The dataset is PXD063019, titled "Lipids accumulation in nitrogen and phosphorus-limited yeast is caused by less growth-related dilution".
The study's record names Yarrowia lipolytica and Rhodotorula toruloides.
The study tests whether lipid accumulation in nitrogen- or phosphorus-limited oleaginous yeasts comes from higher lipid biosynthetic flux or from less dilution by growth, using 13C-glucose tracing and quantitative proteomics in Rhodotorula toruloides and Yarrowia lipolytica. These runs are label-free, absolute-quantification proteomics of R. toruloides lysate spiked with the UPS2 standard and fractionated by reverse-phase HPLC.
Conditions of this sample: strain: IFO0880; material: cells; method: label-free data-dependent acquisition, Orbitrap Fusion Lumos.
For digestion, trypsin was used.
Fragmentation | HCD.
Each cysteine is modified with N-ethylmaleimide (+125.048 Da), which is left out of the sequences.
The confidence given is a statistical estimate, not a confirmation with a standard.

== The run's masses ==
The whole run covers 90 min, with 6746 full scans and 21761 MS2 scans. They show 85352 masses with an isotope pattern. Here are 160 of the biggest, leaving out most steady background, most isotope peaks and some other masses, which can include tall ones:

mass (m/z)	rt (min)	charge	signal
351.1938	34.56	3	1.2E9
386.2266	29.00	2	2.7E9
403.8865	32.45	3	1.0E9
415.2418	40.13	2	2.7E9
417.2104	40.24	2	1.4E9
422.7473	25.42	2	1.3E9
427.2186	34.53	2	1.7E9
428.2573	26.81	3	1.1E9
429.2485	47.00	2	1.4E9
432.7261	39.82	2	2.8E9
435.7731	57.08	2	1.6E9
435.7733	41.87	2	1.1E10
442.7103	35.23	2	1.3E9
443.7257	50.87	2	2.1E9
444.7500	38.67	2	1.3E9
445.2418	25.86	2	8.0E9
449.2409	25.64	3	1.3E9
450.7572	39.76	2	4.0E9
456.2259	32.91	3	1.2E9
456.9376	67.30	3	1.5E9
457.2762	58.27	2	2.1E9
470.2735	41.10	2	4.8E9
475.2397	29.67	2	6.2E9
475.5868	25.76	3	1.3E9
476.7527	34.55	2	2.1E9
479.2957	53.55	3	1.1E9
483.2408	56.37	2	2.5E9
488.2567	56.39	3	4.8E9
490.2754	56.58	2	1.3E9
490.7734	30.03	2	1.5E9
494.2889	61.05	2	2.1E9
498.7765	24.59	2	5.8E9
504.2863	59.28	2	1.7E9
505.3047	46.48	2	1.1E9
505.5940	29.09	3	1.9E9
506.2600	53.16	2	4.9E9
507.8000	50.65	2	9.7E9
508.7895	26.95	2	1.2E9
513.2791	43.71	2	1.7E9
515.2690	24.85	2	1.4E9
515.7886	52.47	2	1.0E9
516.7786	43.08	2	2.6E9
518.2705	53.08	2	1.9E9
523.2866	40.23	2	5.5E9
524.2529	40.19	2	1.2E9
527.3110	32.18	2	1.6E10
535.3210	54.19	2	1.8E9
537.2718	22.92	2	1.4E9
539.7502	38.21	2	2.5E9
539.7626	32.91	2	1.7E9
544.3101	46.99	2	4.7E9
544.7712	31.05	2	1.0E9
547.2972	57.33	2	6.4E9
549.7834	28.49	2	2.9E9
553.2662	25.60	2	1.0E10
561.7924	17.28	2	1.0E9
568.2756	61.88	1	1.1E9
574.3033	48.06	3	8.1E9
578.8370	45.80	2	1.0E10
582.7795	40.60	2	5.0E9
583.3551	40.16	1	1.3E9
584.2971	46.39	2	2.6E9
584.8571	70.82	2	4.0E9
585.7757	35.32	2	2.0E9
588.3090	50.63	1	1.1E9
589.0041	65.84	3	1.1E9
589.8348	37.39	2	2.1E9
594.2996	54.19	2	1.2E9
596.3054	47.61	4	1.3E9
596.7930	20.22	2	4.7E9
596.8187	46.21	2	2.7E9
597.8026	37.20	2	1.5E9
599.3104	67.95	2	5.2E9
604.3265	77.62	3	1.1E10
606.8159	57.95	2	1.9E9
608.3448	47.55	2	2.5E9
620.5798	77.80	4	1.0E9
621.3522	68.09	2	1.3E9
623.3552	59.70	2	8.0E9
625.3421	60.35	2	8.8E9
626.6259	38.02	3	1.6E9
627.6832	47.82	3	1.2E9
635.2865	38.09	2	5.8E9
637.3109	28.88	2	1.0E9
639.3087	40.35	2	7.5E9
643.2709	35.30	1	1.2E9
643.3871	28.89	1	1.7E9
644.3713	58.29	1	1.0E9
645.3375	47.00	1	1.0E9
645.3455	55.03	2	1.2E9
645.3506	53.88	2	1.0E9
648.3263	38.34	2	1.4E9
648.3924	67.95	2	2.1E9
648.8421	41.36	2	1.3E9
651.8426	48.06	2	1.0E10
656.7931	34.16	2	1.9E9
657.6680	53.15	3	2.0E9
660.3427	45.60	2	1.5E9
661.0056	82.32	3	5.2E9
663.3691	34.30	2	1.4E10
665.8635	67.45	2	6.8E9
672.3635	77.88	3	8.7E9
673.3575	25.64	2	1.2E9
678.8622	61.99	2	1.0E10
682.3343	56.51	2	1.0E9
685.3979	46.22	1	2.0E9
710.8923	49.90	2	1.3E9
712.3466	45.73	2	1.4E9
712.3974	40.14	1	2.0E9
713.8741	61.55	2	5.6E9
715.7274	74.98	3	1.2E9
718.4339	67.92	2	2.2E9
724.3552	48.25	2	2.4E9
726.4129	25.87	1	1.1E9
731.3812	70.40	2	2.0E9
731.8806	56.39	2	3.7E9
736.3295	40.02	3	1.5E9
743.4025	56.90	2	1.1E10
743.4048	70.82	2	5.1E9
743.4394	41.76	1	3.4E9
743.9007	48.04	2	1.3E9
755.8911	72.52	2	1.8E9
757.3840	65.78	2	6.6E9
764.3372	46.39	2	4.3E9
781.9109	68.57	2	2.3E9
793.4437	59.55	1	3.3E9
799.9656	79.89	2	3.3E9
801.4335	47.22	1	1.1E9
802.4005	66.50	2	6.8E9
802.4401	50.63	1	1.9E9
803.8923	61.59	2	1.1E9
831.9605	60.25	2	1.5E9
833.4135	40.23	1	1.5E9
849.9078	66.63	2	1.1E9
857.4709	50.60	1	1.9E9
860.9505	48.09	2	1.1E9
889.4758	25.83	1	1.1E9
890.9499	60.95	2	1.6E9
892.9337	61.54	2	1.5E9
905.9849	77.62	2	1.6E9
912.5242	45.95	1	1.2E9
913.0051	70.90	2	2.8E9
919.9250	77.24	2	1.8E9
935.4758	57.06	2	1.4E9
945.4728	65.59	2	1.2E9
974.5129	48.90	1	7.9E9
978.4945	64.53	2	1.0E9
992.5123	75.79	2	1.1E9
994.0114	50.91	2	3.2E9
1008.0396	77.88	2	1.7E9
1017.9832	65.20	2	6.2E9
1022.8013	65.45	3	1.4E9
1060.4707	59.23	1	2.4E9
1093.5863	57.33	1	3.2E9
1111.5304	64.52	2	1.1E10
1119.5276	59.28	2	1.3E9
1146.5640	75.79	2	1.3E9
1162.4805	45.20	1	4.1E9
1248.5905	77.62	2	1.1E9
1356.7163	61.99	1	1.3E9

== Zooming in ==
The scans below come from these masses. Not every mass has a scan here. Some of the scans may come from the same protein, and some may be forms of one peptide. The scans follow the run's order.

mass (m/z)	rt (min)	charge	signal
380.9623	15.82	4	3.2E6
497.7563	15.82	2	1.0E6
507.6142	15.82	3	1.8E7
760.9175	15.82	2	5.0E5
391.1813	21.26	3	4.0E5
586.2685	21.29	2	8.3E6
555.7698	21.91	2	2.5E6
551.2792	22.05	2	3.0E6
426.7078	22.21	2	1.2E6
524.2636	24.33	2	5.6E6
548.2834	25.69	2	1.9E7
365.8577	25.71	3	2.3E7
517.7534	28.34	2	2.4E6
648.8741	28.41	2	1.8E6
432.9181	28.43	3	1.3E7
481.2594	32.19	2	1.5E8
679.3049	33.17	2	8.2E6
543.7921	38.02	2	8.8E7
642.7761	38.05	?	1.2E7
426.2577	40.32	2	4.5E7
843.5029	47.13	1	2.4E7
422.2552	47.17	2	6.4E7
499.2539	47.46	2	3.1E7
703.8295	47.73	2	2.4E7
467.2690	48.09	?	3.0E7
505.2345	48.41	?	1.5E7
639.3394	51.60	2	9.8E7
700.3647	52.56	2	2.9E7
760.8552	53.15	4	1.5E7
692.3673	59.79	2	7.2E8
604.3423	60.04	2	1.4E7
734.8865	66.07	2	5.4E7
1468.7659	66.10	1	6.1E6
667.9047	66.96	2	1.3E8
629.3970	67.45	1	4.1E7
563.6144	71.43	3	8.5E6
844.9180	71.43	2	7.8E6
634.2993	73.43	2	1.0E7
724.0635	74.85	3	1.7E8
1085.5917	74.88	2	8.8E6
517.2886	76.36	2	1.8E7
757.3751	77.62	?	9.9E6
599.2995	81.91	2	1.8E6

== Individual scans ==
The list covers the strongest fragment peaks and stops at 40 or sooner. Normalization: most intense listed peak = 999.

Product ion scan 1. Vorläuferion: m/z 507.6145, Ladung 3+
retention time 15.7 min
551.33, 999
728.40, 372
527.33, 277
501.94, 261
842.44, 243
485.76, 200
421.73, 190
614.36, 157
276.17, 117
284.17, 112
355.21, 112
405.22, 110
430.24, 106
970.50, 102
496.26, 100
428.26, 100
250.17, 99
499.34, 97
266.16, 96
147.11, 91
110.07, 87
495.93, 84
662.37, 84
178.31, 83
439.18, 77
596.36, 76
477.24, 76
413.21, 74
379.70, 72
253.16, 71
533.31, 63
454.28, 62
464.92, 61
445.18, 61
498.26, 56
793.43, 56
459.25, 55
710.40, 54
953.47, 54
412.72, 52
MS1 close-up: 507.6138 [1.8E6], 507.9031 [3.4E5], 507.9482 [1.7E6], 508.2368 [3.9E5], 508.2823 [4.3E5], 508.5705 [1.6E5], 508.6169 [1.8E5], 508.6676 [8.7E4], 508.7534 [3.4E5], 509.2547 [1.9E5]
Leading candidate: IRTGVSNNQPVAHK
Confidence: high
Source protein: tRNA-dihydrouridine(47) synthase [NAD(P)(+)] (RHTO0S_20e02168g, A0A061BLI0)
Annotated peaks: 110.07 is imm(H); 147.11 is y1+; 253.16 is b2-NH3+; 266.16 is y2-H2O+; 276.17 is y5++; 284.17 is y2+; 355.21 is y3+; 405.22 is PVAH internal; 412.72 is b8-H2O++; 413.21 is b8-NH3++; 421.73 is b8++; 428.26 is b4+; 454.28 is y4+; 477.24 is b9-NH3++; 485.76 is b9++; 499.34 is a5+; 501.94 is parent-NH3+++; 527.33 is b5+; 551.33 is y5+; 614.36 is b6+; 728.40 is b7+; 793.43 is y7+; 842.44 is b8+; 953.47 is b9-NH3+; 970.50 is b9+

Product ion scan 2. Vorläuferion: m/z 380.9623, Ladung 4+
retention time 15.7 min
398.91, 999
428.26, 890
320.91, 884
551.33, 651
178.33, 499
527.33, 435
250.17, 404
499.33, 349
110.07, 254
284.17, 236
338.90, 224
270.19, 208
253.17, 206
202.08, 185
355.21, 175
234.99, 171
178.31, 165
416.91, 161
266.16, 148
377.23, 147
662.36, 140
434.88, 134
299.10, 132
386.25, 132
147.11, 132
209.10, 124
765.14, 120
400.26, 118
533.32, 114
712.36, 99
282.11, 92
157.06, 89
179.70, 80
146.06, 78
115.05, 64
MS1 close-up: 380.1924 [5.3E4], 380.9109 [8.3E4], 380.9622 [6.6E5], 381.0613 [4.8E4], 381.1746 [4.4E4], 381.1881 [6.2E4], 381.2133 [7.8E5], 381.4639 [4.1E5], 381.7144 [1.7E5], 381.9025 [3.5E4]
The same neutral mass as scan 1, at another charge and at about the same time. Shared peaks include scan 1's b4+, b5+, y1+, y2+, y3+ and y5+.
Leading candidate: IRTGVSNNQPVAHK
Confidence: high
Source protein: tRNA-dihydrouridine(47) synthase [NAD(P)(+)] (RHTO0S_20e02168g, A0A061BLI0)
Annotated peaks: 110.07 is imm(H); 147.11 is y1+; 253.17 is b2-NH3+; 266.16 is y2-H2O+; 270.19 is b2+; 284.17 is y2+; 355.21 is y3+; 400.26 is a4+; 428.26 is b4+; 527.33 is b5+; 551.33 is y5+; 662.36 is y6-NH3+

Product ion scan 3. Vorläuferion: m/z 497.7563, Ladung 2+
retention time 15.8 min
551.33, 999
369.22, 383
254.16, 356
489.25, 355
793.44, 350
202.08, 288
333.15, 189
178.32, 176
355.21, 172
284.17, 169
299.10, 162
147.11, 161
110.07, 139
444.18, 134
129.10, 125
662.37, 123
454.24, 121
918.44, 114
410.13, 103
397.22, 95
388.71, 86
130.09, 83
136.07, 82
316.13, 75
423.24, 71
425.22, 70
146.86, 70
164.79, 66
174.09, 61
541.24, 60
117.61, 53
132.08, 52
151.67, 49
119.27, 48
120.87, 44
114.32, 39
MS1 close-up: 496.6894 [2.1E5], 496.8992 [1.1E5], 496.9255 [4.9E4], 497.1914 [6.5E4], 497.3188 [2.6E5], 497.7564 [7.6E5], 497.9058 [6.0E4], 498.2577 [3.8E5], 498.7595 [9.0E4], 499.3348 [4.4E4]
Against scan 2, the neutral mass is about 526.32 Da lighter. The two peak together, so the shorter may have broken off the longer in the ion source. Recurring here: that scan's y1+, y2+, y3+ and y5+.
Leading candidate: SNNQPVAHK
Confidence: high
Source protein: tRNA-dihydrouridine(47) synthase [NAD(P)(+)] (RHTO0S_20e02168g, A0A061BLI0)
Annotated peaks: 110.07 is imm(H); 129.10 is y1-H2O+; 130.09 is y1-NH3+; 147.11 is y1+; 174.09 is a2+; 202.08 is b2+; 284.17 is y2+; 299.10 is b3-NH3+; 316.13 is b3+; 355.21 is y3+; 388.71 is y7-NH3++; 397.22 is y7++; 444.18 is b4+; 454.24 is y8++; 489.25 is parent-NH3++; 541.24 is b5+; 551.33 is y5+; 662.37 is y6-NH3+; 793.44 is y7+

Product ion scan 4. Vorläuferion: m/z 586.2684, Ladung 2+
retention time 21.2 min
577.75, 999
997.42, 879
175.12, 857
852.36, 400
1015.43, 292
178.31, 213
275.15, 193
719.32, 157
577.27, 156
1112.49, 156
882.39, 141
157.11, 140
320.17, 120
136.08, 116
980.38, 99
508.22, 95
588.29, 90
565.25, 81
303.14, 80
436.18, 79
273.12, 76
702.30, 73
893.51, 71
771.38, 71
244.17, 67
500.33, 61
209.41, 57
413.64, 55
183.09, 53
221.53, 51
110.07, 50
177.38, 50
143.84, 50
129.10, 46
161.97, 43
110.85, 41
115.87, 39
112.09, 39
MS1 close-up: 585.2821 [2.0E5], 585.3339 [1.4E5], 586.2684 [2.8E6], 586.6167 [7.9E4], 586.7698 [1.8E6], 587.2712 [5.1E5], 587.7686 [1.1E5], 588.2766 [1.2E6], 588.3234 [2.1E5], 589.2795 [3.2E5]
Leading candidate: RYPNGMYDR
Confidence: high
Source protein: DNA-directed RNA polymerase subunit beta (FGENESH: predicted gene_13.239, A0A0K3CNJ3)
Annotated peaks: 112.09 is imm(R-NH3); 136.08 is imm(Y); 157.11 is y1-H2O+; 175.12 is y1+; 273.12 is y2-NH3+; 303.14 is b2-NH3+; 320.17 is b2+; 436.18 is y3-NH3+; 508.22 is y8++; 577.27 is parent-H2O++; 577.75 is parent-NH3++; 588.29 is b5+; 702.30 is b6-NH3+; 719.32 is b6+; 852.36 is y7+; 882.39 is b7+; 980.38 is b8-NH3+; 997.42 is b8+; 1015.43 is y8+

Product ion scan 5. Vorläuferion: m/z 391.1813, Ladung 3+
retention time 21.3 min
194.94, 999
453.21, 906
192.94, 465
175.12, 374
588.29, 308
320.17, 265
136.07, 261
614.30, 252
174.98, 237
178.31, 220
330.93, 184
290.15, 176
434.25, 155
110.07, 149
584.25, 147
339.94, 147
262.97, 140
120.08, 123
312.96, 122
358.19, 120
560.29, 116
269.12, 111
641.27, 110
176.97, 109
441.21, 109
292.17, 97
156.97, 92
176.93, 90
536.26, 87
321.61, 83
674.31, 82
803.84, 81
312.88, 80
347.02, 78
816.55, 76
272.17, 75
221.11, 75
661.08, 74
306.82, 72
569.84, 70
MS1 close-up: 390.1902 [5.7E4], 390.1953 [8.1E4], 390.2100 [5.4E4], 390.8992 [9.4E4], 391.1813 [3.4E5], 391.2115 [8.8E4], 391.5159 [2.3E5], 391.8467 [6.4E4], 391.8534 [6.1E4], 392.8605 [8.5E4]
Same neutral mass as scan 4, at another charge and at about the same time. The peaks in common include scan 4's b2+, b5+ and y1+.
Leading candidate: RYPNGMYDR
Confidence: high
Source protein: DNA-directed RNA polymerase subunit beta (FGENESH: predicted gene_13.239, A0A0K3CNJ3)
Annotated peaks: 136.07 is imm(Y); 175.12 is y1+; 269.12 is PNG internal; 290.15 is y2+; 292.17 is a2+; 320.17 is b2+; 453.21 is y3+; 560.29 is a5+; 584.25 is y4+; 588.29 is b5+; 641.27 is y5+

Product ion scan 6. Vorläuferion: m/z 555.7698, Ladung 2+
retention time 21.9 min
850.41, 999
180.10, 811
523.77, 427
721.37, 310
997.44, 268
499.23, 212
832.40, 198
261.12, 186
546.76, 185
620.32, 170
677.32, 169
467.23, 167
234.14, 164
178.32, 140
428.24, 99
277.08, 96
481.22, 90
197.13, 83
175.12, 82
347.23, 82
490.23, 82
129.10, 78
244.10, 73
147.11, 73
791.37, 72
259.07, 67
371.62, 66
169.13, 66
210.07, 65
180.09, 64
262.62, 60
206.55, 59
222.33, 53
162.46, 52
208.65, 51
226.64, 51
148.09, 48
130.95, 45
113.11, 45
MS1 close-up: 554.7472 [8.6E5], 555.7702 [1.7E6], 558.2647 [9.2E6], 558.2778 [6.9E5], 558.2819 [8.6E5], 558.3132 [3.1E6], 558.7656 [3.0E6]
Leading candidate: IM[+15.9949]ETGSELSK
Confidence: medium
Lower-ranked matches: IM[+15.9949]ESGTELSK, very low
Different peptides fit this precursor.
Source protein: Cell differentiation, Rcd1-like protein (Rt10032_c03g1540, A0A511KAW9), if the peptide is right
Annotated peaks (first sequence): 129.10 is y1-H2O+; 147.11 is y1+; 197.13 is b2-CH4SO+; 234.14 is y2+; 261.12 is b2+; 277.08 is M[+15.9949]E internal; 347.23 is y3+; 467.23 is y9-CH4SO++; 490.23 is y9-H2O++; 499.23 is y9++; 523.77 is parent-CH4SO++; 546.76 is parent-H2O++; 620.32 is y6+; 721.37 is y7+; 832.40 is y8-H2O+; 850.41 is y8+; 997.44 is y9+

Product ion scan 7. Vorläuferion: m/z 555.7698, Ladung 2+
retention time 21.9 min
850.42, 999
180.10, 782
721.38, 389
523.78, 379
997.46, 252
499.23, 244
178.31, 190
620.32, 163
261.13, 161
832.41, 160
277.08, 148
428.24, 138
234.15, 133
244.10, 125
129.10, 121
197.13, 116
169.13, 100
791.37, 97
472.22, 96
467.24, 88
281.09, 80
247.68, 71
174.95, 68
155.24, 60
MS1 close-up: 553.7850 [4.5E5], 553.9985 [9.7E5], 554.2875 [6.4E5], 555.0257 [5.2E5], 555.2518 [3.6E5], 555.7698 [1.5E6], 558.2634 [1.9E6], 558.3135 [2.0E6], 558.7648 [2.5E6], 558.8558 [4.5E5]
Leading candidate: IM[+15.9949]ETGSELSK
Confidence: fairly high
Source protein: Cell differentiation, Rcd1-like protein (Rt10032_c03g1540, A0A511KAW9)
Annotated peaks: 129.10 is y1-H2O+; 197.13 is b2-CH4SO+; 234.15 is y2+; 261.13 is b2+; 277.08 is M[+15.9949]E internal; 499.23 is y9++; 523.78 is parent-CH4SO++; 721.38 is y7+; 832.41 is y8-H2O+; 850.42 is y8+; 997.46 is y9+

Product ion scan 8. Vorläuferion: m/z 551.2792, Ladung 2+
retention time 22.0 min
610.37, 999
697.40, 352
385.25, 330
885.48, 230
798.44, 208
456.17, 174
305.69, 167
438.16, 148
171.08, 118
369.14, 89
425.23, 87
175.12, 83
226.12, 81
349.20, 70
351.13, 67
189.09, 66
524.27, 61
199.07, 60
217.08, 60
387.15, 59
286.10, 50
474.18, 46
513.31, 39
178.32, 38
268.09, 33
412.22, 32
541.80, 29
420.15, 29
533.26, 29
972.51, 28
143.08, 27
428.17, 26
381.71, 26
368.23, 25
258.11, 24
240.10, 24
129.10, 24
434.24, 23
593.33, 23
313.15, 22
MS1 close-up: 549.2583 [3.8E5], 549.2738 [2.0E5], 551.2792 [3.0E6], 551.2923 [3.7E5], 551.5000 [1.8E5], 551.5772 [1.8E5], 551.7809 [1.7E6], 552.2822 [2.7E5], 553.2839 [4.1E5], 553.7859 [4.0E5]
Leading candidate: ESSTSPQPLR
Confidence: high
Source protein: BY PROTMAP: gi|472585892|gb|EMS23434.1| Heat shock factor (HSF)-type transcription factor [Rhodosporidium toruloides NP11] gi|647395709|emb|CDR37350.1| RHTO0S02e13784g1_1 [Rhodosporidium toruloides] (FGENESH: predicted gene_5.91, A0A0K3CDQ5)
Annotated peaks: 175.12 is y1+; 189.09 is a2+; 199.07 is b2-H2O+; 217.08 is b2+; 226.12 is PQ internal; 286.10 is b3-H2O+; 305.69 is y5++; 313.15 is SPQ internal; 349.20 is y6++; 368.23 is y3-NH3+; 385.25 is y3+; 387.15 is b4-H2O+; 434.24 is y8-H2O++; 474.18 is b5-H2O+; 513.31 is y4+; 593.33 is y5-NH3+; 610.37 is y5+; 697.40 is y6+; 798.44 is y7+; 885.48 is y8+; 972.51 is y9+

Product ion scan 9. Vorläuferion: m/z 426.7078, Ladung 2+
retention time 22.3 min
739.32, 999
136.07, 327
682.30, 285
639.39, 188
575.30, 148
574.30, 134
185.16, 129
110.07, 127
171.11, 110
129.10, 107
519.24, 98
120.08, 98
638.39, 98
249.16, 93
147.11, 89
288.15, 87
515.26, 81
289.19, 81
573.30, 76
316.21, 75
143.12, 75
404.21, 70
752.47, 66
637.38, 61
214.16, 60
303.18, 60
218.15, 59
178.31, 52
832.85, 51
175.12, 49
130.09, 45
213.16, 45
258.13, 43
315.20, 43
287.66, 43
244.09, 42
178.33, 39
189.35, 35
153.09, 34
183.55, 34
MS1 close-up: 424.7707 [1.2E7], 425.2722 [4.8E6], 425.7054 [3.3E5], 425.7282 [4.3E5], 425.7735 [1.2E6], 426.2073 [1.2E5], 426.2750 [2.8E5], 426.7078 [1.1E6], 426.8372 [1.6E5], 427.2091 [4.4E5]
Leading candidate: IGYDN[+0.9840]AAK
Confidence: high
Source protein: fumarate hydratase (FGENESH: predicted gene_5.217, A0A0K3CHZ0)
Annotated peaks: 129.10 is y1-H2O+; 130.09 is y1-NH3+; 136.07 is imm(Y); 143.12 is a2+; 147.11 is y1+; 171.11 is b2+; 218.15 is y2+; 289.19 is y3+; 404.21 is y4+; 519.24 is y5+; 682.30 is y6+; 739.32 is y7+

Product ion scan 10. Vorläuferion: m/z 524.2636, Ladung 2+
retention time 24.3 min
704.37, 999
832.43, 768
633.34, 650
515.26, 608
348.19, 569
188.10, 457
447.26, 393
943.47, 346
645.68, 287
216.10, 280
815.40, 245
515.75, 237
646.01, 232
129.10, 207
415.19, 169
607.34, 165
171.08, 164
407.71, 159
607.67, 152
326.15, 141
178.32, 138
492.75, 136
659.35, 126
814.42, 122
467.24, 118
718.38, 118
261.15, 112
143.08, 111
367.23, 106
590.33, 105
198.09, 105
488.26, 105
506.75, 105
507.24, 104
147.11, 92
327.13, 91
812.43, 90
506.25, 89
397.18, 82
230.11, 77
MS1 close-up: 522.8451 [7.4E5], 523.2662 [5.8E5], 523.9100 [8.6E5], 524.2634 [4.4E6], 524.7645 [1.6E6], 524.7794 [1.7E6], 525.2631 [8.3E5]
Leading candidate: unidentified

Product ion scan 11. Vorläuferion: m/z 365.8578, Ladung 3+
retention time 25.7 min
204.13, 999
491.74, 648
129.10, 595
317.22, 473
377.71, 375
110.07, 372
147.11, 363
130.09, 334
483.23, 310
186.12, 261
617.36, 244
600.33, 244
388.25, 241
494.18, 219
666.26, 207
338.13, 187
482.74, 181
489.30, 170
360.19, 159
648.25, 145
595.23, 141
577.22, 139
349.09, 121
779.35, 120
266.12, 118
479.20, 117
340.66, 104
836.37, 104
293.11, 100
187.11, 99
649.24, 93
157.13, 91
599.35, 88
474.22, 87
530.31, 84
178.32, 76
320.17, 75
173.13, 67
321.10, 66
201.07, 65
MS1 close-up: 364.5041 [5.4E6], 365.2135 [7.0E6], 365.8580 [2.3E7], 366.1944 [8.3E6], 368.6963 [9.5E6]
Leading candidate: LCHQTALGK
Confidence: high
Source protein: tRNA-dihydrouridine(47) synthase [NAD(P)(+)] (RHTO0S_20e02168g, A0A061BLI0)
Annotated peaks: 110.07 is imm(H); 129.10 is y1-H2O+; 130.09 is y1-NH3+; 147.11 is y1+; 186.12 is y2-H2O+; 187.11 is y2-NH3+; 204.13 is y2+; 266.12 is HQ internal; 317.22 is y3+; 377.71 is y7++; 388.25 is y4+; 479.20 is b3+; 482.74 is y8-H2O++; 483.23 is y8-NH3++; 489.30 is y5+; 491.74 is y8++; 494.18 is CHQ internal; 595.23 is CHQT internal; 599.35 is y6-H2O+; 600.33 is y6-NH3+; 617.36 is y6+; 779.35 is b6+

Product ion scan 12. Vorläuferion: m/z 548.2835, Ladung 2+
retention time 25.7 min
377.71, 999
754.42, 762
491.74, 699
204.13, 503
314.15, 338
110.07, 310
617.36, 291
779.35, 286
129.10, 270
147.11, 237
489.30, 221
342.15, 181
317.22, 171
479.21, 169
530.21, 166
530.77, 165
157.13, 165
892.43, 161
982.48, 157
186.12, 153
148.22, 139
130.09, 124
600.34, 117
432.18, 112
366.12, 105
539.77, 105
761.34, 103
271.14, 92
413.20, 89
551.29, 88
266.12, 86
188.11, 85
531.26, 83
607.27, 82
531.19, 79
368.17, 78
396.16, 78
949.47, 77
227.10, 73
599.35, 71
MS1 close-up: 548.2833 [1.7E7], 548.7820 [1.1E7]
Same neutral mass as scan 11, in a different charge state and at about the same time. The peaks in common include that scan's b6+, y1+, y2+, y3+, y5+, y6+, y7++ and y8++.
Leading candidate: LCHQTALGK
Confidence: high
Source protein: tRNA-dihydrouridine(47) synthase [NAD(P)(+)] (RHTO0S_20e02168g, A0A061BLI0)
Annotated peaks: 110.07 is imm(H); 129.10 is y1-H2O+; 130.09 is y1-NH3+; 147.11 is y1+; 186.12 is y2-H2O+; 204.13 is y2+; 266.12 is HQ internal; 314.15 is a2+; 317.22 is y3+; 342.15 is b2+; 366.12 is CH internal; 377.71 is y7++; 479.21 is b3+; 489.30 is y5+; 491.74 is y8++; 539.77 is parent-NH3++; 599.35 is y6-H2O+; 600.34 is y6-NH3+; 607.27 is b4+; 617.36 is y6+; 754.42 is y7+; 761.34 is b6-H2O+; 779.35 is b6+; 892.43 is b7+; 982.48 is y8+

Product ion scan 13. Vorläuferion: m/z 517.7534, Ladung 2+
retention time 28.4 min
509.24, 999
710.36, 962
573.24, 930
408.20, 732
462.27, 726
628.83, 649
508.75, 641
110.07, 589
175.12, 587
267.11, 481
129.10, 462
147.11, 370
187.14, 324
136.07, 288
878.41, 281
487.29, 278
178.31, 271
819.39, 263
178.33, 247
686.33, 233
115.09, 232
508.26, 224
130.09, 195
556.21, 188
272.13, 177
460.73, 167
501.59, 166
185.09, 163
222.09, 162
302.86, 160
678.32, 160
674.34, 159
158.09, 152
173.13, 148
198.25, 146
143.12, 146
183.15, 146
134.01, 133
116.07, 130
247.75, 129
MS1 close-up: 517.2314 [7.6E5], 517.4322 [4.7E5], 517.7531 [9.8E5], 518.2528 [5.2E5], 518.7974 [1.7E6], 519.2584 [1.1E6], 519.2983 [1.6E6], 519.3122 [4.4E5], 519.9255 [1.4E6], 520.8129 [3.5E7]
Leading candidate: RDWDISSR
Confidence: medium
Source protein: tRNA-dihydrouridine(47) synthase [NAD(P)(+)] (RHTO0S_20e02168g, A0A061BLI0), if the peptide is right
Annotated peaks: 158.09 is y1-NH3+; 175.12 is y1+; 272.13 is b2+; 462.27 is y4+; 508.75 is parent-H2O++; 509.24 is parent-NH3++; 556.21 is b4-NH3+; 573.24 is b4+; 686.33 is b5+; 878.41 is y7+

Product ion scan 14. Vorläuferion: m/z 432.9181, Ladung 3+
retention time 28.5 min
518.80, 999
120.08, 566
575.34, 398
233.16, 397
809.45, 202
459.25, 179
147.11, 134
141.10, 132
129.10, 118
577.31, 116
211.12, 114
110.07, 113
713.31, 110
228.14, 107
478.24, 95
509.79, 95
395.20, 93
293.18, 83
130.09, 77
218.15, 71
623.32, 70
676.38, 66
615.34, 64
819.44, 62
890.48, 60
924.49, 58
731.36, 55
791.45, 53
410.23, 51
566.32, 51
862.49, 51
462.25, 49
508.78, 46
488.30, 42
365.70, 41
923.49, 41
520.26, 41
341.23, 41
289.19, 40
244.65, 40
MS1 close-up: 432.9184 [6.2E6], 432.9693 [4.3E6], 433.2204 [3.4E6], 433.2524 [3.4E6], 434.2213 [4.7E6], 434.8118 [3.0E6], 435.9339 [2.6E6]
Leading candidate: FIARPPPTQAAK
Confidence: high
Source protein: Regulator of chromosome condensation 1/beta-lactamase-inhibitor protein II (AAT19DRAFT_12322, A0A2T0AFZ0)
Annotated peaks: 120.08 is imm(F); 129.10 is y1-H2O+; 130.09 is y1-NH3+; 147.11 is y1+; 218.15 is y2+; 228.14 is AR internal; 233.16 is a2+; 244.65 is b4++; 289.19 is y3+; 293.18 is b5++; 341.23 is IAR internal; 488.30 is b4+; 509.79 is y10-H2O++; 518.80 is y10++; 575.34 is y11++; 615.34 is y6+; 791.45 is y8-H2O+; 809.45 is y8+; 862.49 is b8-H2O+

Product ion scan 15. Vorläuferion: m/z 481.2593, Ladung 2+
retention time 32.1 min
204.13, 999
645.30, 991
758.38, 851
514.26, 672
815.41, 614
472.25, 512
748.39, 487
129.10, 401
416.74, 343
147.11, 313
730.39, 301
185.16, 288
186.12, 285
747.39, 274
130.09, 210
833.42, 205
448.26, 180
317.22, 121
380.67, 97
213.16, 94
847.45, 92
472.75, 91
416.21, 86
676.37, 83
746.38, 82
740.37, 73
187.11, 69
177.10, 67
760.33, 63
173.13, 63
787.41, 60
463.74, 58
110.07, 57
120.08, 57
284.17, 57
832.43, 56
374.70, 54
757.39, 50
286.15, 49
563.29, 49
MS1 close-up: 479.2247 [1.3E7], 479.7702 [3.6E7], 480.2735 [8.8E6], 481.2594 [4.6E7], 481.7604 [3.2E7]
Leading candidate: ERLDMIGK
Confidence: high
Source protein: tRNA-dihydrouridine(47) synthase [NAD(P)(+)] (RHTO0S_20e02168g, A0A061BLI0)
Annotated peaks: 129.10 is y1-H2O+; 130.09 is y1-NH3+; 147.11 is y1+; 186.12 is y2-H2O+; 187.11 is y2-NH3+; 204.13 is y2+; 286.15 is b2+; 317.22 is y3+; 416.74 is y7++; 448.26 is y4+; 472.25 is parent-H2O++; 472.75 is parent-NH3++; 514.26 is b4+; 645.30 is b5+; 676.37 is y6+; 730.39 is a6+; 740.37 is b6-H2O+; 758.38 is b6+; 787.41 is a7+; 815.41 is b7+

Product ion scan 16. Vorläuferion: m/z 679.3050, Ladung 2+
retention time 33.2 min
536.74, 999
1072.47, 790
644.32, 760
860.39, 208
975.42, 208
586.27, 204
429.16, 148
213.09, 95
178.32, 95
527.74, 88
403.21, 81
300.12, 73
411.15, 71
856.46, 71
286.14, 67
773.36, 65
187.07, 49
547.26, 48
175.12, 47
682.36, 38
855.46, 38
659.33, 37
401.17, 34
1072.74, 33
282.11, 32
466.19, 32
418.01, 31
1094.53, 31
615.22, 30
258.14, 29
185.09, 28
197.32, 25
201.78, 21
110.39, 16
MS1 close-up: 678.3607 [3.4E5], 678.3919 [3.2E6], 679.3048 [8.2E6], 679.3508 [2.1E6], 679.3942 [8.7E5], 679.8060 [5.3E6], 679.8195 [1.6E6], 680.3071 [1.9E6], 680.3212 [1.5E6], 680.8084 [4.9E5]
Leading candidate: ADVPDSEPGSPMR
Confidence: high
Source protein: histidine kinase (FGENESH: predicted gene_1.16, A0A0K3C6R1)
Annotated peaks: 175.12 is y1+; 185.09 is SP internal; 187.07 is b2+; 213.09 is PD internal; 258.14 is a3+; 282.11 is PDS-H2O internal; 286.14 is b3+; 300.12 is PDS internal; 403.21 is y3+; 429.16 is PDSE internal; 527.74 is y10-H2O++; 536.74 is y10++; 547.26 is y5+; 586.27 is y11++; 644.32 is y6+; 773.36 is y7+; 860.39 is y8+; 975.42 is y9+; 1072.47 is y10+

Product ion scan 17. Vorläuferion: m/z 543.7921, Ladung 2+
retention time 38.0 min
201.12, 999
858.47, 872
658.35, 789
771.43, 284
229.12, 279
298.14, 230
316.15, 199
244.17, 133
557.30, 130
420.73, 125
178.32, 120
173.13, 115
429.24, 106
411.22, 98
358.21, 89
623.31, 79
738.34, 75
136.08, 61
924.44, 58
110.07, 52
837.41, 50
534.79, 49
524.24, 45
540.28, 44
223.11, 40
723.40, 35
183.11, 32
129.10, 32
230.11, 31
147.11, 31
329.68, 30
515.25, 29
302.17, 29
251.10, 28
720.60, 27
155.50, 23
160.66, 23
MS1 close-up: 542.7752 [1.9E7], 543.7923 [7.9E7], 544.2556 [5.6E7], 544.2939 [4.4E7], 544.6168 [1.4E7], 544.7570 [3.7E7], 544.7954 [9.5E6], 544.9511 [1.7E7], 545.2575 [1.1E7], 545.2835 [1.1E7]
Leading candidate: DLSITQANPK
Confidence: high
Source protein: histidine kinase (FGENESH: predicted gene_1.16, A0A0K3C6R1)
Annotated peaks: 129.10 is y1-H2O+; 147.11 is y1+; 201.12 is a2+; 229.12 is b2+; 230.11 is TQ internal; 244.17 is y2+; 298.14 is b3-H2O+; 302.17 is SIT internal; 316.15 is b3+; 329.68 is y6++; 358.21 is y3+; 411.22 is b4-H2O+; 420.73 is y8-H2O++; 429.24 is y4+; 534.79 is parent-H2O++; 557.30 is y5+; 771.43 is y7+; 858.47 is y8+
Probable co-eluting peptide: YSVDVGYER [z=2] - 251.10 is b2+; 524.24 is y4+; 623.31 is y5+; 738.34 is y6+; 837.41 is y7+; 924.44 is y8+

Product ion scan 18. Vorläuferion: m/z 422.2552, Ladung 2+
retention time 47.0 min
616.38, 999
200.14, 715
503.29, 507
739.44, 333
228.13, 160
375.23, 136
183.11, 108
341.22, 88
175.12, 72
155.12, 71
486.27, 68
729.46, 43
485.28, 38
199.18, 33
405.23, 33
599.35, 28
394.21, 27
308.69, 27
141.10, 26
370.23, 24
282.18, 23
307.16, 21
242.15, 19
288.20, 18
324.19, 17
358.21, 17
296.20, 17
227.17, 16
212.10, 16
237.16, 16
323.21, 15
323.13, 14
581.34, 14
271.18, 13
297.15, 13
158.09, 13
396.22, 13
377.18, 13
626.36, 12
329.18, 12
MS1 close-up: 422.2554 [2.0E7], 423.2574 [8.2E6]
Leading candidate: NLLQSIR
Confidence: high
Source protein: fumarate hydratase (FGENESH: predicted gene_5.217, A0A0K3CHZ0)
Annotated peaks: 158.09 is y1-NH3+; 175.12 is y1+; 199.18 is LL-CO internal; 200.14 is a2+; 227.17 is LL internal; 228.13 is b2+; 242.15 is LQ internal; 271.18 is y2-NH3+; 288.20 is y2+; 308.69 is y5++; 323.21 is b3-H2O+; 324.19 is b3-NH3+; 329.18 is LQS internal; 341.22 is b3+; 358.21 is y3-NH3+; 375.23 is y3+; 485.28 is y4-H2O+; 486.27 is y4-NH3+; 503.29 is y4+; 599.35 is y5-NH3+; 616.38 is y5+; 729.46 is y6+

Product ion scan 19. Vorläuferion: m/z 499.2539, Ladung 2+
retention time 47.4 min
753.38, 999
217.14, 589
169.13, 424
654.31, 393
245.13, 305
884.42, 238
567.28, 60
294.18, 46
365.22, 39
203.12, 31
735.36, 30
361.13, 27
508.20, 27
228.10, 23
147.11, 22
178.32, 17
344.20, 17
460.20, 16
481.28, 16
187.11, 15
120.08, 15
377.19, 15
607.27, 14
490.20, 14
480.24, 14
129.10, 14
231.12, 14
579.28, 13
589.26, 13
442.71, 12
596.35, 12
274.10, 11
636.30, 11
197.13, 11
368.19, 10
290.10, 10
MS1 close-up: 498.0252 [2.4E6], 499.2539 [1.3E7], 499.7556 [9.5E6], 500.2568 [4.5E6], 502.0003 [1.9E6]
Leading candidate: LMVSSDAFK
Confidence: high
Source protein: DNA-directed RNA polymerase subunit beta (FGENESH: predicted gene_13.239, A0A0K3CNJ3)
Annotated peaks: 120.08 is imm(F); 129.10 is y1-H2O+; 147.11 is y1+; 187.11 is VS internal; 203.12 is MV-CO internal; 217.14 is a2+; 231.12 is MV internal; 245.13 is b2+; 274.10 is SDA internal; 290.10 is SSD internal; 294.18 is y2+; 344.20 is b3+; 361.13 is SSDA internal; 365.22 is y3+; 377.19 is y7++; 442.71 is y8++; 480.24 is y4+; 567.28 is y5+; 636.30 is y6-H2O+; 654.31 is y6+; 735.36 is y7-H2O+; 753.38 is y7+; 884.42 is y8+

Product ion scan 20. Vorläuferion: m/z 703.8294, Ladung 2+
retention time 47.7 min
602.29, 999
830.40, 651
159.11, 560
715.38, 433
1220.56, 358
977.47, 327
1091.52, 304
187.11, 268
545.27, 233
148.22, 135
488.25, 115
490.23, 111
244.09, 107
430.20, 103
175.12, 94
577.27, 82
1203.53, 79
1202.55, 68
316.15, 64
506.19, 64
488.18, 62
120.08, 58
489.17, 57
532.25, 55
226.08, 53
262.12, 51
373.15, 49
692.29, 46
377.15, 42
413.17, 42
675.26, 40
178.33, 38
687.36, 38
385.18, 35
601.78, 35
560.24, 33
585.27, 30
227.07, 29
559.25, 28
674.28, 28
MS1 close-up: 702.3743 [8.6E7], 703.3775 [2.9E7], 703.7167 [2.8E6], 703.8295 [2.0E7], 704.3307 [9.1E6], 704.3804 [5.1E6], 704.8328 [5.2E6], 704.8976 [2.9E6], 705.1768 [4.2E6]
Leading candidate: SVQ[+0.9840]NFDIGGPSER
Confidence: high
Source protein: fumarate hydratase (FGENESH: predicted gene_5.217, A0A0K3CHZ0)
Annotated peaks: 120.08 is imm(F); 159.11 is a2+; 175.12 is y1+; 187.11 is b2+; 244.09 is Q[+0.9840]N internal; 262.12 is NF internal; 316.15 is b3+; 377.15 is NFD internal; 413.17 is b4-NH3+; 430.20 is b4+; 488.25 is y4+; 490.23 is VQ[+0.9840]NF internal; 506.19 is Q[+0.9840]NFD internal; 545.27 is y5+; 559.25 is b5-H2O+; 560.24 is b5-NH3+; 577.27 is b5+; 585.27 is y6-NH3+; 601.78 is y11-H2O++; 602.29 is y6+; 674.28 is b6-H2O+; 675.26 is b6-NH3+; 692.29 is b6+; 715.38 is y7+; 830.40 is y8+; 977.47 is y9+; 1091.52 is y10+; 1202.55 is y11-H2O+; 1203.53 is y11-NH3+; 1220.56 is y11+

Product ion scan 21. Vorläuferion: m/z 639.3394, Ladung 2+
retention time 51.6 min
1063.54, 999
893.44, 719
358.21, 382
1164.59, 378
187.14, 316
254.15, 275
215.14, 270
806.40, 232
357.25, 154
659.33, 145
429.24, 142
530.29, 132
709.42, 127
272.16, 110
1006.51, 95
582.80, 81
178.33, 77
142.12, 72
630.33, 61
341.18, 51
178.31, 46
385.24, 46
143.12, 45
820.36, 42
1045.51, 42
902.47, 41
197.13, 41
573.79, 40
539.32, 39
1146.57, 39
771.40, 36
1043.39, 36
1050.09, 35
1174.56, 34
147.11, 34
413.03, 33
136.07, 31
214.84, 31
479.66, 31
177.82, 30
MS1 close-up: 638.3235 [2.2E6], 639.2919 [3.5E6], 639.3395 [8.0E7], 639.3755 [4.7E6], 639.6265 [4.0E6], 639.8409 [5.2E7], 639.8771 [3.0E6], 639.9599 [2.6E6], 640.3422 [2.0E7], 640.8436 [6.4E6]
Leading candidate: ITGLSFETAPNK
Confidence: high
Source protein: fumarate hydratase (FGENESH: predicted gene_5.217, A0A0K3CHZ0)
Annotated peaks: 147.11 is y1+; 187.14 is a2+; 197.13 is b2-H2O+; 215.14 is b2+; 254.15 is b3-H2O+; 272.16 is b3+; 341.18 is y3-NH3+; 357.25 is a4+; 358.21 is y3+; 385.24 is b4+; 429.24 is y4+; 530.29 is y5+; 573.79 is y11-H2O++; 582.80 is y11++; 630.33 is parent-H2O++; 659.33 is y6+; 806.40 is y7+; 893.44 is y8+; 1006.51 is y9+; 1045.51 is y10-H2O+; 1063.54 is y10+; 1146.57 is y11-H2O+; 1164.59 is y11+

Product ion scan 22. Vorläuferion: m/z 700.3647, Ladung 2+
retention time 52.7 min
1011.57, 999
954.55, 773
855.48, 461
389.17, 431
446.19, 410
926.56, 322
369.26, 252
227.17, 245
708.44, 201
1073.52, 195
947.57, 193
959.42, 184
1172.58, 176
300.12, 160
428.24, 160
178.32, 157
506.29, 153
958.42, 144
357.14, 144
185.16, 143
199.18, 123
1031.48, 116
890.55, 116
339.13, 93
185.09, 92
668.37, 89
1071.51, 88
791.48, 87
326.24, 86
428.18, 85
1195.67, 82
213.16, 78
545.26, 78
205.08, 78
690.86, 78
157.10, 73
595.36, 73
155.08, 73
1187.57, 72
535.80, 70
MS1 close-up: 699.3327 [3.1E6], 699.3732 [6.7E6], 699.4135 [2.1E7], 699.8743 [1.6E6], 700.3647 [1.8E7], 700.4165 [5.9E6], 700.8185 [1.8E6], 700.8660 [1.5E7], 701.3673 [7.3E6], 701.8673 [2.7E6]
Leading candidate: LVRPELM[+15.9949]VGPSDA
Confidence: high
Source protein: fumarate hydratase (FGENESH: predicted gene_5.217, A0A0K3CHZ0)
Annotated peaks: 155.08 is GP internal; 157.10 is VG internal; 185.09 is PS internal; 185.16 is a2+; 205.08 is y2+; 213.16 is b2+; 300.12 is PSD internal; 357.14 is GPSD internal; 369.26 is b3+; 389.17 is y4+; 428.18 is y5-H2O+; 428.24 is b7++; 446.19 is y5+; 506.29 is b9++; 545.26 is y6+; 595.36 is b5+; 708.44 is b6+; 791.48 is b7-CH4SO+; 855.48 is b7+; 890.55 is b8-CH4SO+; 926.56 is a8+; 947.57 is b9-CH4SO+; 954.55 is b8+; 1011.57 is b9+; 1031.48 is y10+; 1187.57 is y11+; 1195.67 is b11+

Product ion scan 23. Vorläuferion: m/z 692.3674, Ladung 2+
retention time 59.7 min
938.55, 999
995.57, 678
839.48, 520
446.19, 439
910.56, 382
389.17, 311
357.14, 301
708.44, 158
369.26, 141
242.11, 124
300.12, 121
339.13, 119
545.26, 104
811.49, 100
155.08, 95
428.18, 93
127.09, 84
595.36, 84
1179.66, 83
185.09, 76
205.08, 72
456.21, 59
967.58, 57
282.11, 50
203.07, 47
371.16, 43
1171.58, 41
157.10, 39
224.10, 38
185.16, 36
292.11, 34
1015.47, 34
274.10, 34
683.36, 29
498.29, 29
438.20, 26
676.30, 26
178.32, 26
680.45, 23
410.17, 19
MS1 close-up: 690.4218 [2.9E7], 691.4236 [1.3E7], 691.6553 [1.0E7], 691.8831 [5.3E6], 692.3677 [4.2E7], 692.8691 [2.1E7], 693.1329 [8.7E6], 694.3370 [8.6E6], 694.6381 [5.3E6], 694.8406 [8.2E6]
Compared with scan 22, this peptide measures about 15.99 Da lighter. Shared peaks include scan 22's b3+, b5+, b6+, y2+, y4+, y5+ and y6+. Moved by the same mass, divided by the ion's charge: scan 22's b7+ to 839.48, b8+ to 938.55, b9+ to 995.57, b9++ to 498.29, b11+ to 1179.66.
Leading candidate: LVRPELMVGPSDA
Confidence: high
Source protein: fumarate hydratase (FGENESH: predicted gene_5.217, A0A0K3CHZ0)
Annotated peaks: 127.09 is GP-CO internal; 155.08 is GP internal; 157.10 is VG internal; 185.09 is PS internal; 185.16 is a2+; 203.07 is SD internal; 205.08 is y2+; 224.10 is GPS-H2O internal; 242.11 is GPS internal; 274.10 is y3-H2O+; 282.11 is PSD-H2O internal; 292.11 is y3+; 300.12 is PSD internal; 357.14 is GPSD internal; 369.26 is b3+; 371.16 is y4-H2O+; 389.17 is y4+; 428.18 is y5-H2O+; 446.19 is y5+; 498.29 is b9++; 545.26 is y6+; 595.36 is b5+; 676.30 is y7+; 680.45 is a6+; 683.36 is parent-H2O++; 708.44 is b6+; 811.49 is a7+; 839.48 is b7+; 910.56 is a8+; 938.55 is b8+; 967.58 is a9+; 995.57 is b9+; 1015.47 is y10+; 1171.58 is y11+; 1179.66 is b11+

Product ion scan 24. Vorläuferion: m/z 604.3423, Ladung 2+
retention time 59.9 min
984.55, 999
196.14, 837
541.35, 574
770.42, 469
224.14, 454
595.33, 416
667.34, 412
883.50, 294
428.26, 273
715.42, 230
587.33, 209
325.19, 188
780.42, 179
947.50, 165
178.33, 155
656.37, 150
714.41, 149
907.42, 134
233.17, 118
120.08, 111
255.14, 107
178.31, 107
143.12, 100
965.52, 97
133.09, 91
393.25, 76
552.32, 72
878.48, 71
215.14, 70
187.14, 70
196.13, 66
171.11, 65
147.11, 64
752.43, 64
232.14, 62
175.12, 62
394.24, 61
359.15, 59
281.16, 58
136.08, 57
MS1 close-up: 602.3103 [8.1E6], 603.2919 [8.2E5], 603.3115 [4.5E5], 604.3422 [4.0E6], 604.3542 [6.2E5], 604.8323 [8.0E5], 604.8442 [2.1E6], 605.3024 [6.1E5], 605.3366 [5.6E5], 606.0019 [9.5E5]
Leading candidate: no confident match

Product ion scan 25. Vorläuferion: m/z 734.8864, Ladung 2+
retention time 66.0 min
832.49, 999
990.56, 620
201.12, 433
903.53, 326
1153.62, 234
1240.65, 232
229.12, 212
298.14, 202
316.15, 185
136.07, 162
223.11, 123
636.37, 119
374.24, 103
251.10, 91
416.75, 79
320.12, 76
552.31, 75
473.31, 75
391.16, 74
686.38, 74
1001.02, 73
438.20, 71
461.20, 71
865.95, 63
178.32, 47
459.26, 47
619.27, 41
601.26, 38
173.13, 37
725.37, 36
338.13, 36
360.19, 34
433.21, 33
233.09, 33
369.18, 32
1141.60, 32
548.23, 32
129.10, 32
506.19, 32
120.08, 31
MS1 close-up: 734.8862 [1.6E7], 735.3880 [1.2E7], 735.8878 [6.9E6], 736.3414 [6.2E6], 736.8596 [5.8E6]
Leading candidate: DLSYSAPVYVNIK
Confidence: high
Source protein: DNA-directed RNA polymerase subunit beta (FGENESH: predicted gene_13.239, A0A0K3CNJ3)
Annotated peaks: 129.10 is y1-H2O+; 136.07 is imm(Y); 201.12 is a2+; 223.11 is SY-CO internal; 229.12 is b2+; 233.09 is SY-H2O internal; 251.10 is SY internal; 298.14 is b3-H2O+; 316.15 is b3+; 320.12 is SYS-H2O internal; 338.13 is SYS internal; 360.19 is PVY internal; 374.24 is y3+; 416.75 is y7++; 459.26 is PVYV internal; 461.20 is b4-H2O+; 473.31 is y4+; 548.23 is b5-H2O+; 619.27 is b6-H2O+; 636.37 is y5+; 686.38 is PVYVNI internal; 832.49 is y7+; 903.53 is y8+; 990.56 is y9+; 1153.62 is y10+; 1240.65 is y11+

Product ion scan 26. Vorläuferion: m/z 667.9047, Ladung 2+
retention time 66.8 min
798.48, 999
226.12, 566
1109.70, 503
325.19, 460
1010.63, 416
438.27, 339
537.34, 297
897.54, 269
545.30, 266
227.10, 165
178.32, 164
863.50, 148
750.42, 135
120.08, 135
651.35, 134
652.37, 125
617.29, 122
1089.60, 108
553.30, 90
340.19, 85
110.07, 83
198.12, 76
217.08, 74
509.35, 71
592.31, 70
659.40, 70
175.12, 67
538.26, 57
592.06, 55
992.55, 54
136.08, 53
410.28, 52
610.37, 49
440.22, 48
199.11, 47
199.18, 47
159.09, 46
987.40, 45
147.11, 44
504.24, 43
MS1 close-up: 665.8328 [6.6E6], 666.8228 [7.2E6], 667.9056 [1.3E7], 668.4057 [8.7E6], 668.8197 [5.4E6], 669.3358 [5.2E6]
Leading candidate: PQVLVPAAEAIVK
Confidence: fairly high
Source protein: tRNA-dihydrouridine(47) synthase [NAD(P)(+)] (RHTO0S_20e02168g, A0A061BLI0)
Annotated peaks: 147.11 is y1+; 198.12 is a2+; 226.12 is b2+; 325.19 is b3+; 410.28 is a4+; 438.27 is b4+; 440.22 is PAAEA internal; 509.35 is a5+; 537.34 is b5+; 553.30 is PAAEAI internal; 610.37 is y12-H2O++; 659.40 is parent-NH3++; 798.48 is y8+; 897.54 is y9+; 1010.63 is y10+; 1109.70 is y11+

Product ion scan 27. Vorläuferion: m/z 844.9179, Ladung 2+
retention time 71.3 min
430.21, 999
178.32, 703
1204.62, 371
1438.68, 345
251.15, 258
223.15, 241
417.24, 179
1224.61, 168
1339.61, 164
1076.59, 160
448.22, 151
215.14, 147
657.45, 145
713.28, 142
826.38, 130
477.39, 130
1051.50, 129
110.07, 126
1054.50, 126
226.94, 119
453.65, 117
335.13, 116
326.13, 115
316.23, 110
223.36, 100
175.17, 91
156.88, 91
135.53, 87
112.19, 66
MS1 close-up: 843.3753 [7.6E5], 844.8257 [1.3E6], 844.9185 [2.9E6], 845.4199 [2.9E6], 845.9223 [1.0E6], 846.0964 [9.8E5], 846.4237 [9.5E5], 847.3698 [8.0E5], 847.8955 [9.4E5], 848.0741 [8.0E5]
Leading candidate: HLVDGLEALGQDMYK
Confidence: fairly high
Source protein: DNA-directed RNA polymerase subunit beta (FGENESH: predicted gene_13.239, A0A0K3CNJ3)
Annotated peaks: 110.07 is imm(H); 223.15 is a2+; 251.15 is b2+; 1054.50 is y9+; 1224.61 is y11+; 1339.61 is y12+; 1438.68 is y13+

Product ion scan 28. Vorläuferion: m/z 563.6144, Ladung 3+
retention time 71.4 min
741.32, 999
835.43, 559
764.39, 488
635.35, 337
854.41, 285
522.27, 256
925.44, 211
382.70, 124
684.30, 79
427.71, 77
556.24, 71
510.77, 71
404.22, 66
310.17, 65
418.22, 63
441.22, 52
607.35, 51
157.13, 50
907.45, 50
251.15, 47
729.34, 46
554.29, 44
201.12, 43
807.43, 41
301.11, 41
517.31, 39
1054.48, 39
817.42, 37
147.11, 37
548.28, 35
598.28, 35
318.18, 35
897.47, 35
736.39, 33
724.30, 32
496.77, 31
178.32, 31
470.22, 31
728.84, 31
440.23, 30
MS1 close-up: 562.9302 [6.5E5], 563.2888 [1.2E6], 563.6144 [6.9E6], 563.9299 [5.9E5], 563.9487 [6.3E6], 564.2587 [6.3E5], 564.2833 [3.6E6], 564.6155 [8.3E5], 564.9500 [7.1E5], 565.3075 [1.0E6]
Leading candidate: HLVDGLEALGQDMYK
Confidence: high
Source protein: DNA-directed RNA polymerase subunit beta (FGENESH: predicted gene_13.239, A0A0K3CNJ3)
Annotated peaks: 147.11 is y1+; 251.15 is b2+; 301.11 is GQD internal; 310.17 is y2+; 318.18 is b6++; 382.70 is b7++; 418.22 is b8++; 427.71 is y7++; 441.22 is y3+; 522.27 is b5+; 556.24 is y4+; 607.35 is a6+; 635.35 is b6+; 684.30 is y5+; 724.30 is y6-NH3+; 741.32 is y6+; 764.39 is b7+; 807.43 is a8+; 817.42 is b8-H2O+; 835.43 is b8+; 854.41 is y7+; 925.44 is y8+; 1054.48 is y9+

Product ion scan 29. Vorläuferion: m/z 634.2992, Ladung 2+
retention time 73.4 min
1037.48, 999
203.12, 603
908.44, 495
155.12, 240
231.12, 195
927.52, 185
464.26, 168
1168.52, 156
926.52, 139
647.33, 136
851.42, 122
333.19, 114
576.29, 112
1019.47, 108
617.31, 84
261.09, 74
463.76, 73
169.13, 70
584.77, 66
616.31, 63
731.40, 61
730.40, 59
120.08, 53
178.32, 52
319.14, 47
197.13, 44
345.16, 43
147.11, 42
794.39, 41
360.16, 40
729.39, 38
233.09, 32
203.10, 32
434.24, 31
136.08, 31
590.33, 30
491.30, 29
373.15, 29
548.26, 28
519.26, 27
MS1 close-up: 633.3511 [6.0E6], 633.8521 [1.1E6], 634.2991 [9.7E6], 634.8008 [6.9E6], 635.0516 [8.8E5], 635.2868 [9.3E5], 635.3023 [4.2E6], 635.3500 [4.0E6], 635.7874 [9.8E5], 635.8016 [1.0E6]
Leading candidate: VMEGGFAGWWK
Confidence: high
Source protein: Rhodanese-like domain-containing protein (FGENESH: predicted gene_5.590, A0A0K3CBQ3)
Annotated peaks: 120.08 is imm(F); 147.11 is y1+; 203.12 is a2+; 231.12 is b2+; 233.09 is ME-CO internal; 261.09 is ME internal; 333.19 is y2+; 360.16 is b3+; 576.29 is y4+; 584.77 is y10++; 647.33 is y5+; 794.39 is y6+; 851.42 is y7+; 908.44 is y8+; 1019.47 is y9-H2O+; 1037.48 is y9+; 1168.52 is y10+

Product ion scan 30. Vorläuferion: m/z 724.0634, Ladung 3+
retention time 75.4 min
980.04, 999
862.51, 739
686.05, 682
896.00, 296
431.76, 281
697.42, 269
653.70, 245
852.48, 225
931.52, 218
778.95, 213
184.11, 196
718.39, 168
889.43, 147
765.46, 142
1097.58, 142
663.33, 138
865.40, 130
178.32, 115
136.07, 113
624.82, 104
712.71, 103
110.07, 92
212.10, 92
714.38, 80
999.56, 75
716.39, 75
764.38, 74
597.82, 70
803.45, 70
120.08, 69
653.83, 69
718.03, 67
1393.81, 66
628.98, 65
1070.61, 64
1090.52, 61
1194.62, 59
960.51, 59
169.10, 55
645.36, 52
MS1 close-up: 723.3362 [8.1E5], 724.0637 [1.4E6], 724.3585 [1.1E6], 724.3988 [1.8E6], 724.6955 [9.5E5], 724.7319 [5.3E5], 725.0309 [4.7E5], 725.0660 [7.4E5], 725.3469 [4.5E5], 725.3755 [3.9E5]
Leading candidate: NPPASFYPILAHPPPPSLVR
Confidence: high
Source protein: Small ribosomal subunit protein mS23 (FGENESH: predicted gene_2.537, A0A0K3CA25)
Annotated peaks: 110.07 is imm(H); 120.08 is imm(F); 136.07 is imm(Y); 169.10 is PA internal; 184.11 is a2+; 212.10 is b2+; 431.76 is y8++; 653.70 is y18+++; 686.05 is y19+++; 697.42 is y13++; 718.39 is parent-NH3+++; 765.46 is y7+; 778.95 is y14++; 852.48 is y15++; 862.51 is y8+; 896.00 is y16++; 931.52 is y17++; 980.04 is y18++; 999.56 is y9+; 1070.61 is y10+; 1393.81 is y13+

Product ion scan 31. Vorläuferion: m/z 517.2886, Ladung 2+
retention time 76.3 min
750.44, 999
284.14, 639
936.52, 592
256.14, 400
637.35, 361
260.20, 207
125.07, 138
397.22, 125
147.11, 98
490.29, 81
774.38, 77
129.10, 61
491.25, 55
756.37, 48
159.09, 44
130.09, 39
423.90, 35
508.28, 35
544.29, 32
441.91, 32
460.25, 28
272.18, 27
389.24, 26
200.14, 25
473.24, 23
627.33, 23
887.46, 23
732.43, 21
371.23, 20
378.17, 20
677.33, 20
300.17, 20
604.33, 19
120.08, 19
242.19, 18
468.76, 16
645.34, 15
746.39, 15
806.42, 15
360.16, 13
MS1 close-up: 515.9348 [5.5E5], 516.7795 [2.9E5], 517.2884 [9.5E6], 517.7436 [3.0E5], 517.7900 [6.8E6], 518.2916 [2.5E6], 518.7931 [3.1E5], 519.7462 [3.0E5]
Leading candidate: PWIFTELK
Confidence: high
Source protein: tRNA-dihydrouridine(47) synthase [NAD(P)(+)] (RHTO0S_20e02168g, A0A061BLI0)
Annotated peaks: 120.08 is imm(F); 129.10 is y1-H2O+; 130.09 is y1-NH3+; 147.11 is y1+; 159.09 is imm(W); 242.19 is y2-H2O+; 256.14 is a2+; 260.20 is y2+; 272.18 is WI-CO internal; 284.14 is b2+; 300.17 is WI internal; 360.16 is FTE-H2O internal; 371.23 is y3-H2O+; 378.17 is FTE internal; 389.24 is y3+; 397.22 is b3+; 460.25 is y7-NH3++; 468.76 is y7++; 490.29 is y4+; 491.25 is IFTE internal; 508.28 is parent-H2O++; 544.29 is b4+; 627.33 is b5-H2O+; 637.35 is y5+; 645.34 is b5+; 732.43 is y6-H2O+; 746.39 is a6+; 750.44 is y6+; 756.37 is b6-H2O+; 774.38 is b6+; 887.46 is b7+; 936.52 is y7+

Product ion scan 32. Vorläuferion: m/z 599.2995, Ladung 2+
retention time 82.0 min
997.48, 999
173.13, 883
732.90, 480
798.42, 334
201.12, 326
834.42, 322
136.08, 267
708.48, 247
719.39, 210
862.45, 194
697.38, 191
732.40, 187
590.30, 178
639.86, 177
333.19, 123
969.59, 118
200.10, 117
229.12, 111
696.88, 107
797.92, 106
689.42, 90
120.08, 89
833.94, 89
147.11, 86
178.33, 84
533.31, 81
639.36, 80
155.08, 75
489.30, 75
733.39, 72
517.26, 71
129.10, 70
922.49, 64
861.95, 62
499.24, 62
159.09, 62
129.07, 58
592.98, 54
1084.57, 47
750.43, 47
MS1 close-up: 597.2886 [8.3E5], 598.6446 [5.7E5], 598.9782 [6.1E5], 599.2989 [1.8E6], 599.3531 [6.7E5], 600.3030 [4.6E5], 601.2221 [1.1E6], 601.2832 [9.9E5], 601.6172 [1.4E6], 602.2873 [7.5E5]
Leading candidate: SLYDWSLWK
Confidence: high
Source protein: Uncharacterized protein (FGENESH: predicted gene_13.75, A0A0K3CL62)
Annotated peaks: 129.10 is y1-H2O+; 136.08 is imm(Y); 147.11 is y1+; 159.09 is imm(W); 173.13 is a2+; 201.12 is b2+; 333.19 is y2+; 499.24 is y7++; 533.31 is y4+; 719.39 is y5+; 834.42 is y6+; 997.48 is y7+

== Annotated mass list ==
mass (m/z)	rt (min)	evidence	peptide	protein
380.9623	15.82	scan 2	IRTGVSNNQPVAHK	tRNA-dihydrouridine(47) synthase [NAD(P)(+)] (A0A061BLI0)
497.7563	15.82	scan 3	SNNQPVAHK	tRNA-dihydrouridine(47) synthase [NAD(P)(+)] (A0A061BLI0)
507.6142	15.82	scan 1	IRTGVSNNQPVAHK	tRNA-dihydrouridine(47) synthase [NAD(P)(+)] (A0A061BLI0)
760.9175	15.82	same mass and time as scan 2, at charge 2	IRTGVSNNQPVAHK	tRNA-dihydrouridine(47) synthase [NAD(P)(+)] (A0A061BLI0)
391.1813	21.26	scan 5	RYPNGMYDR	DNA-directed RNA polymerase subunit beta (A0A0K3CNJ3)
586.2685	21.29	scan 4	RYPNGMYDR	DNA-directed RNA polymerase subunit beta (A0A0K3CNJ3)
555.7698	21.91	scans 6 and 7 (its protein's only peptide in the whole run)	IM[+15.9949]ETGSELSK	Cell differentiation, Rcd1-like protein (A0A511KAW9) (rests on one peptide)
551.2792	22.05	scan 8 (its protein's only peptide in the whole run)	ESSTSPQPLR	BY PROTMAP: gi|472585892|gb|EMS23434.1| Heat shock factor (HSF)-type transcription factor [Rhodosporidium toruloides NP11] gi|647395709|emb|CDR37350.1| RHTO0S02e13784g1_1 [Rhodosporidium toruloides] (A0A0K3CDQ5) (rests on one peptide)
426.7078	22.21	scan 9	IGYDN[+0.9840]AAK	fumarate hydratase (A0A0K3CHZ0)
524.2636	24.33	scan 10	not assigned	-
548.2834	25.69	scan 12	LCHQTALGK	tRNA-dihydrouridine(47) synthase [NAD(P)(+)] (A0A061BLI0)
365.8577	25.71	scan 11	LCHQTALGK	tRNA-dihydrouridine(47) synthase [NAD(P)(+)] (A0A061BLI0)
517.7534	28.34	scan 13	RDWDISSR (uncertain)	tRNA-dihydrouridine(47) synthase [NAD(P)(+)] (A0A061BLI0), if the peptide is right
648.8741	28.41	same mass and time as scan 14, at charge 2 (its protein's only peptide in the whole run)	FIARPPPTQAAK	Regulator of chromosome condensation 1/beta-lactamase-inhibitor protein II (A0A2T0AFZ0) (rests on one peptide)
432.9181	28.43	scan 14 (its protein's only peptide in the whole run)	FIARPPPTQAAK	Regulator of chromosome condensation 1/beta-lactamase-inhibitor protein II (A0A2T0AFZ0) (rests on one peptide)
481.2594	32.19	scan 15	ERLDMIGK	tRNA-dihydrouridine(47) synthase [NAD(P)(+)] (A0A061BLI0)
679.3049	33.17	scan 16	ADVPDSEPGSPMR	histidine kinase (A0A0K3C6R1)
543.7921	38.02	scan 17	DLSITQANPK	histidine kinase (A0A0K3C6R1)
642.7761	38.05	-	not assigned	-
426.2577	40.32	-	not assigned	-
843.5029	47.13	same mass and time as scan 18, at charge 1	NLLQSIR	fumarate hydratase (A0A0K3CHZ0)
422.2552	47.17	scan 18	NLLQSIR	fumarate hydratase (A0A0K3CHZ0)
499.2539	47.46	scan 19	LMVSSDAFK	DNA-directed RNA polymerase subunit beta (A0A0K3CNJ3)
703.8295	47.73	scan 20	SVQ[+0.9840]NFDIGGPSER	fumarate hydratase (A0A0K3CHZ0)
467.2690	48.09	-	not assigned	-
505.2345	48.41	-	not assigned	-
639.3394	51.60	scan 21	ITGLSFETAPNK	fumarate hydratase (A0A0K3CHZ0)
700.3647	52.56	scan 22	LVRPELM[+15.9949]VGPSDA	fumarate hydratase (A0A0K3CHZ0)
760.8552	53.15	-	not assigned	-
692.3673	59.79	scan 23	LVRPELMVGPSDA	fumarate hydratase (A0A0K3CHZ0)
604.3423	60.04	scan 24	not assigned	-
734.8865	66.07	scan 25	DLSYSAPVYVNIK	DNA-directed RNA polymerase subunit beta (A0A0K3CNJ3)
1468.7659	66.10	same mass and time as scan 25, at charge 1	DLSYSAPVYVNIK	DNA-directed RNA polymerase subunit beta (A0A0K3CNJ3)
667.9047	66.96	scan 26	PQVLVPAAEAIVK	tRNA-dihydrouridine(47) synthase [NAD(P)(+)] (A0A061BLI0)
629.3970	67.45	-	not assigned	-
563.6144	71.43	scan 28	HLVDGLEALGQDMYK	DNA-directed RNA polymerase subunit beta (A0A0K3CNJ3)
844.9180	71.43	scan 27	HLVDGLEALGQDMYK	DNA-directed RNA polymerase subunit beta (A0A0K3CNJ3)
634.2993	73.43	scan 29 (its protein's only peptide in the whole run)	VMEGGFAGWWK	Rhodanese-like domain-containing protein (A0A0K3CBQ3) (rests on one peptide)
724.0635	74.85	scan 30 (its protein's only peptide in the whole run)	NPPASFYPILAHPPPPSLVR	Small ribosomal subunit protein mS23 (A0A0K3CA25) (rests on one peptide)
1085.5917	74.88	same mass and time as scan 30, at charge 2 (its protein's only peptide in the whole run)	NPPASFYPILAHPPPPSLVR	Small ribosomal subunit protein mS23 (A0A0K3CA25) (rests on one peptide)
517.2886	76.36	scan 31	PWIFTELK	tRNA-dihydrouridine(47) synthase [NAD(P)(+)] (A0A061BLI0)
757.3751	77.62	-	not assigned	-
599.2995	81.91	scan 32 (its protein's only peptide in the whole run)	SLYDWSLWK	Uncharacterized protein (A0A0K3CL62) (rests on one peptide)

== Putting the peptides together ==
- Scans 1, 2, 3, 11, 12, 15, 26 and 31: 6 peptides of tRNA-dihydrouridine(47) synthase [NAD(P)(+)] (RHTO0S_20e02168g, A0A061BLI0). These scans cover residues 196-204, 522-534, 588-601, 690-697 and 708-715 of its 819 residues. Scan 13 may belong here too.
- Scans 4, 5, 19, 25, 27 and 28: 4 peptides of DNA-directed RNA polymerase subunit beta (FGENESH: predicted gene_13.239, A0A0K3CNJ3). These scans cover residues 146-160, 254-266, 954-962 and 1246-1254 of its 1310 residues.
- Scans 9, 18, 20, 21, 22 and 23: 5 peptides of fumarate hydratase (FGENESH: predicted gene_5.217, A0A0K3CHZ0). These scans cover residues 39-51, 265-276, 380-386, 428-435 and 465-477 of its 477 residues.
- Scans 16 and 17: 2 peptides of histidine kinase (FGENESH: predicted gene_1.16, A0A0K3C6R1). These scans cover residues 388-397 and 1095-1107 of its 1197 residues.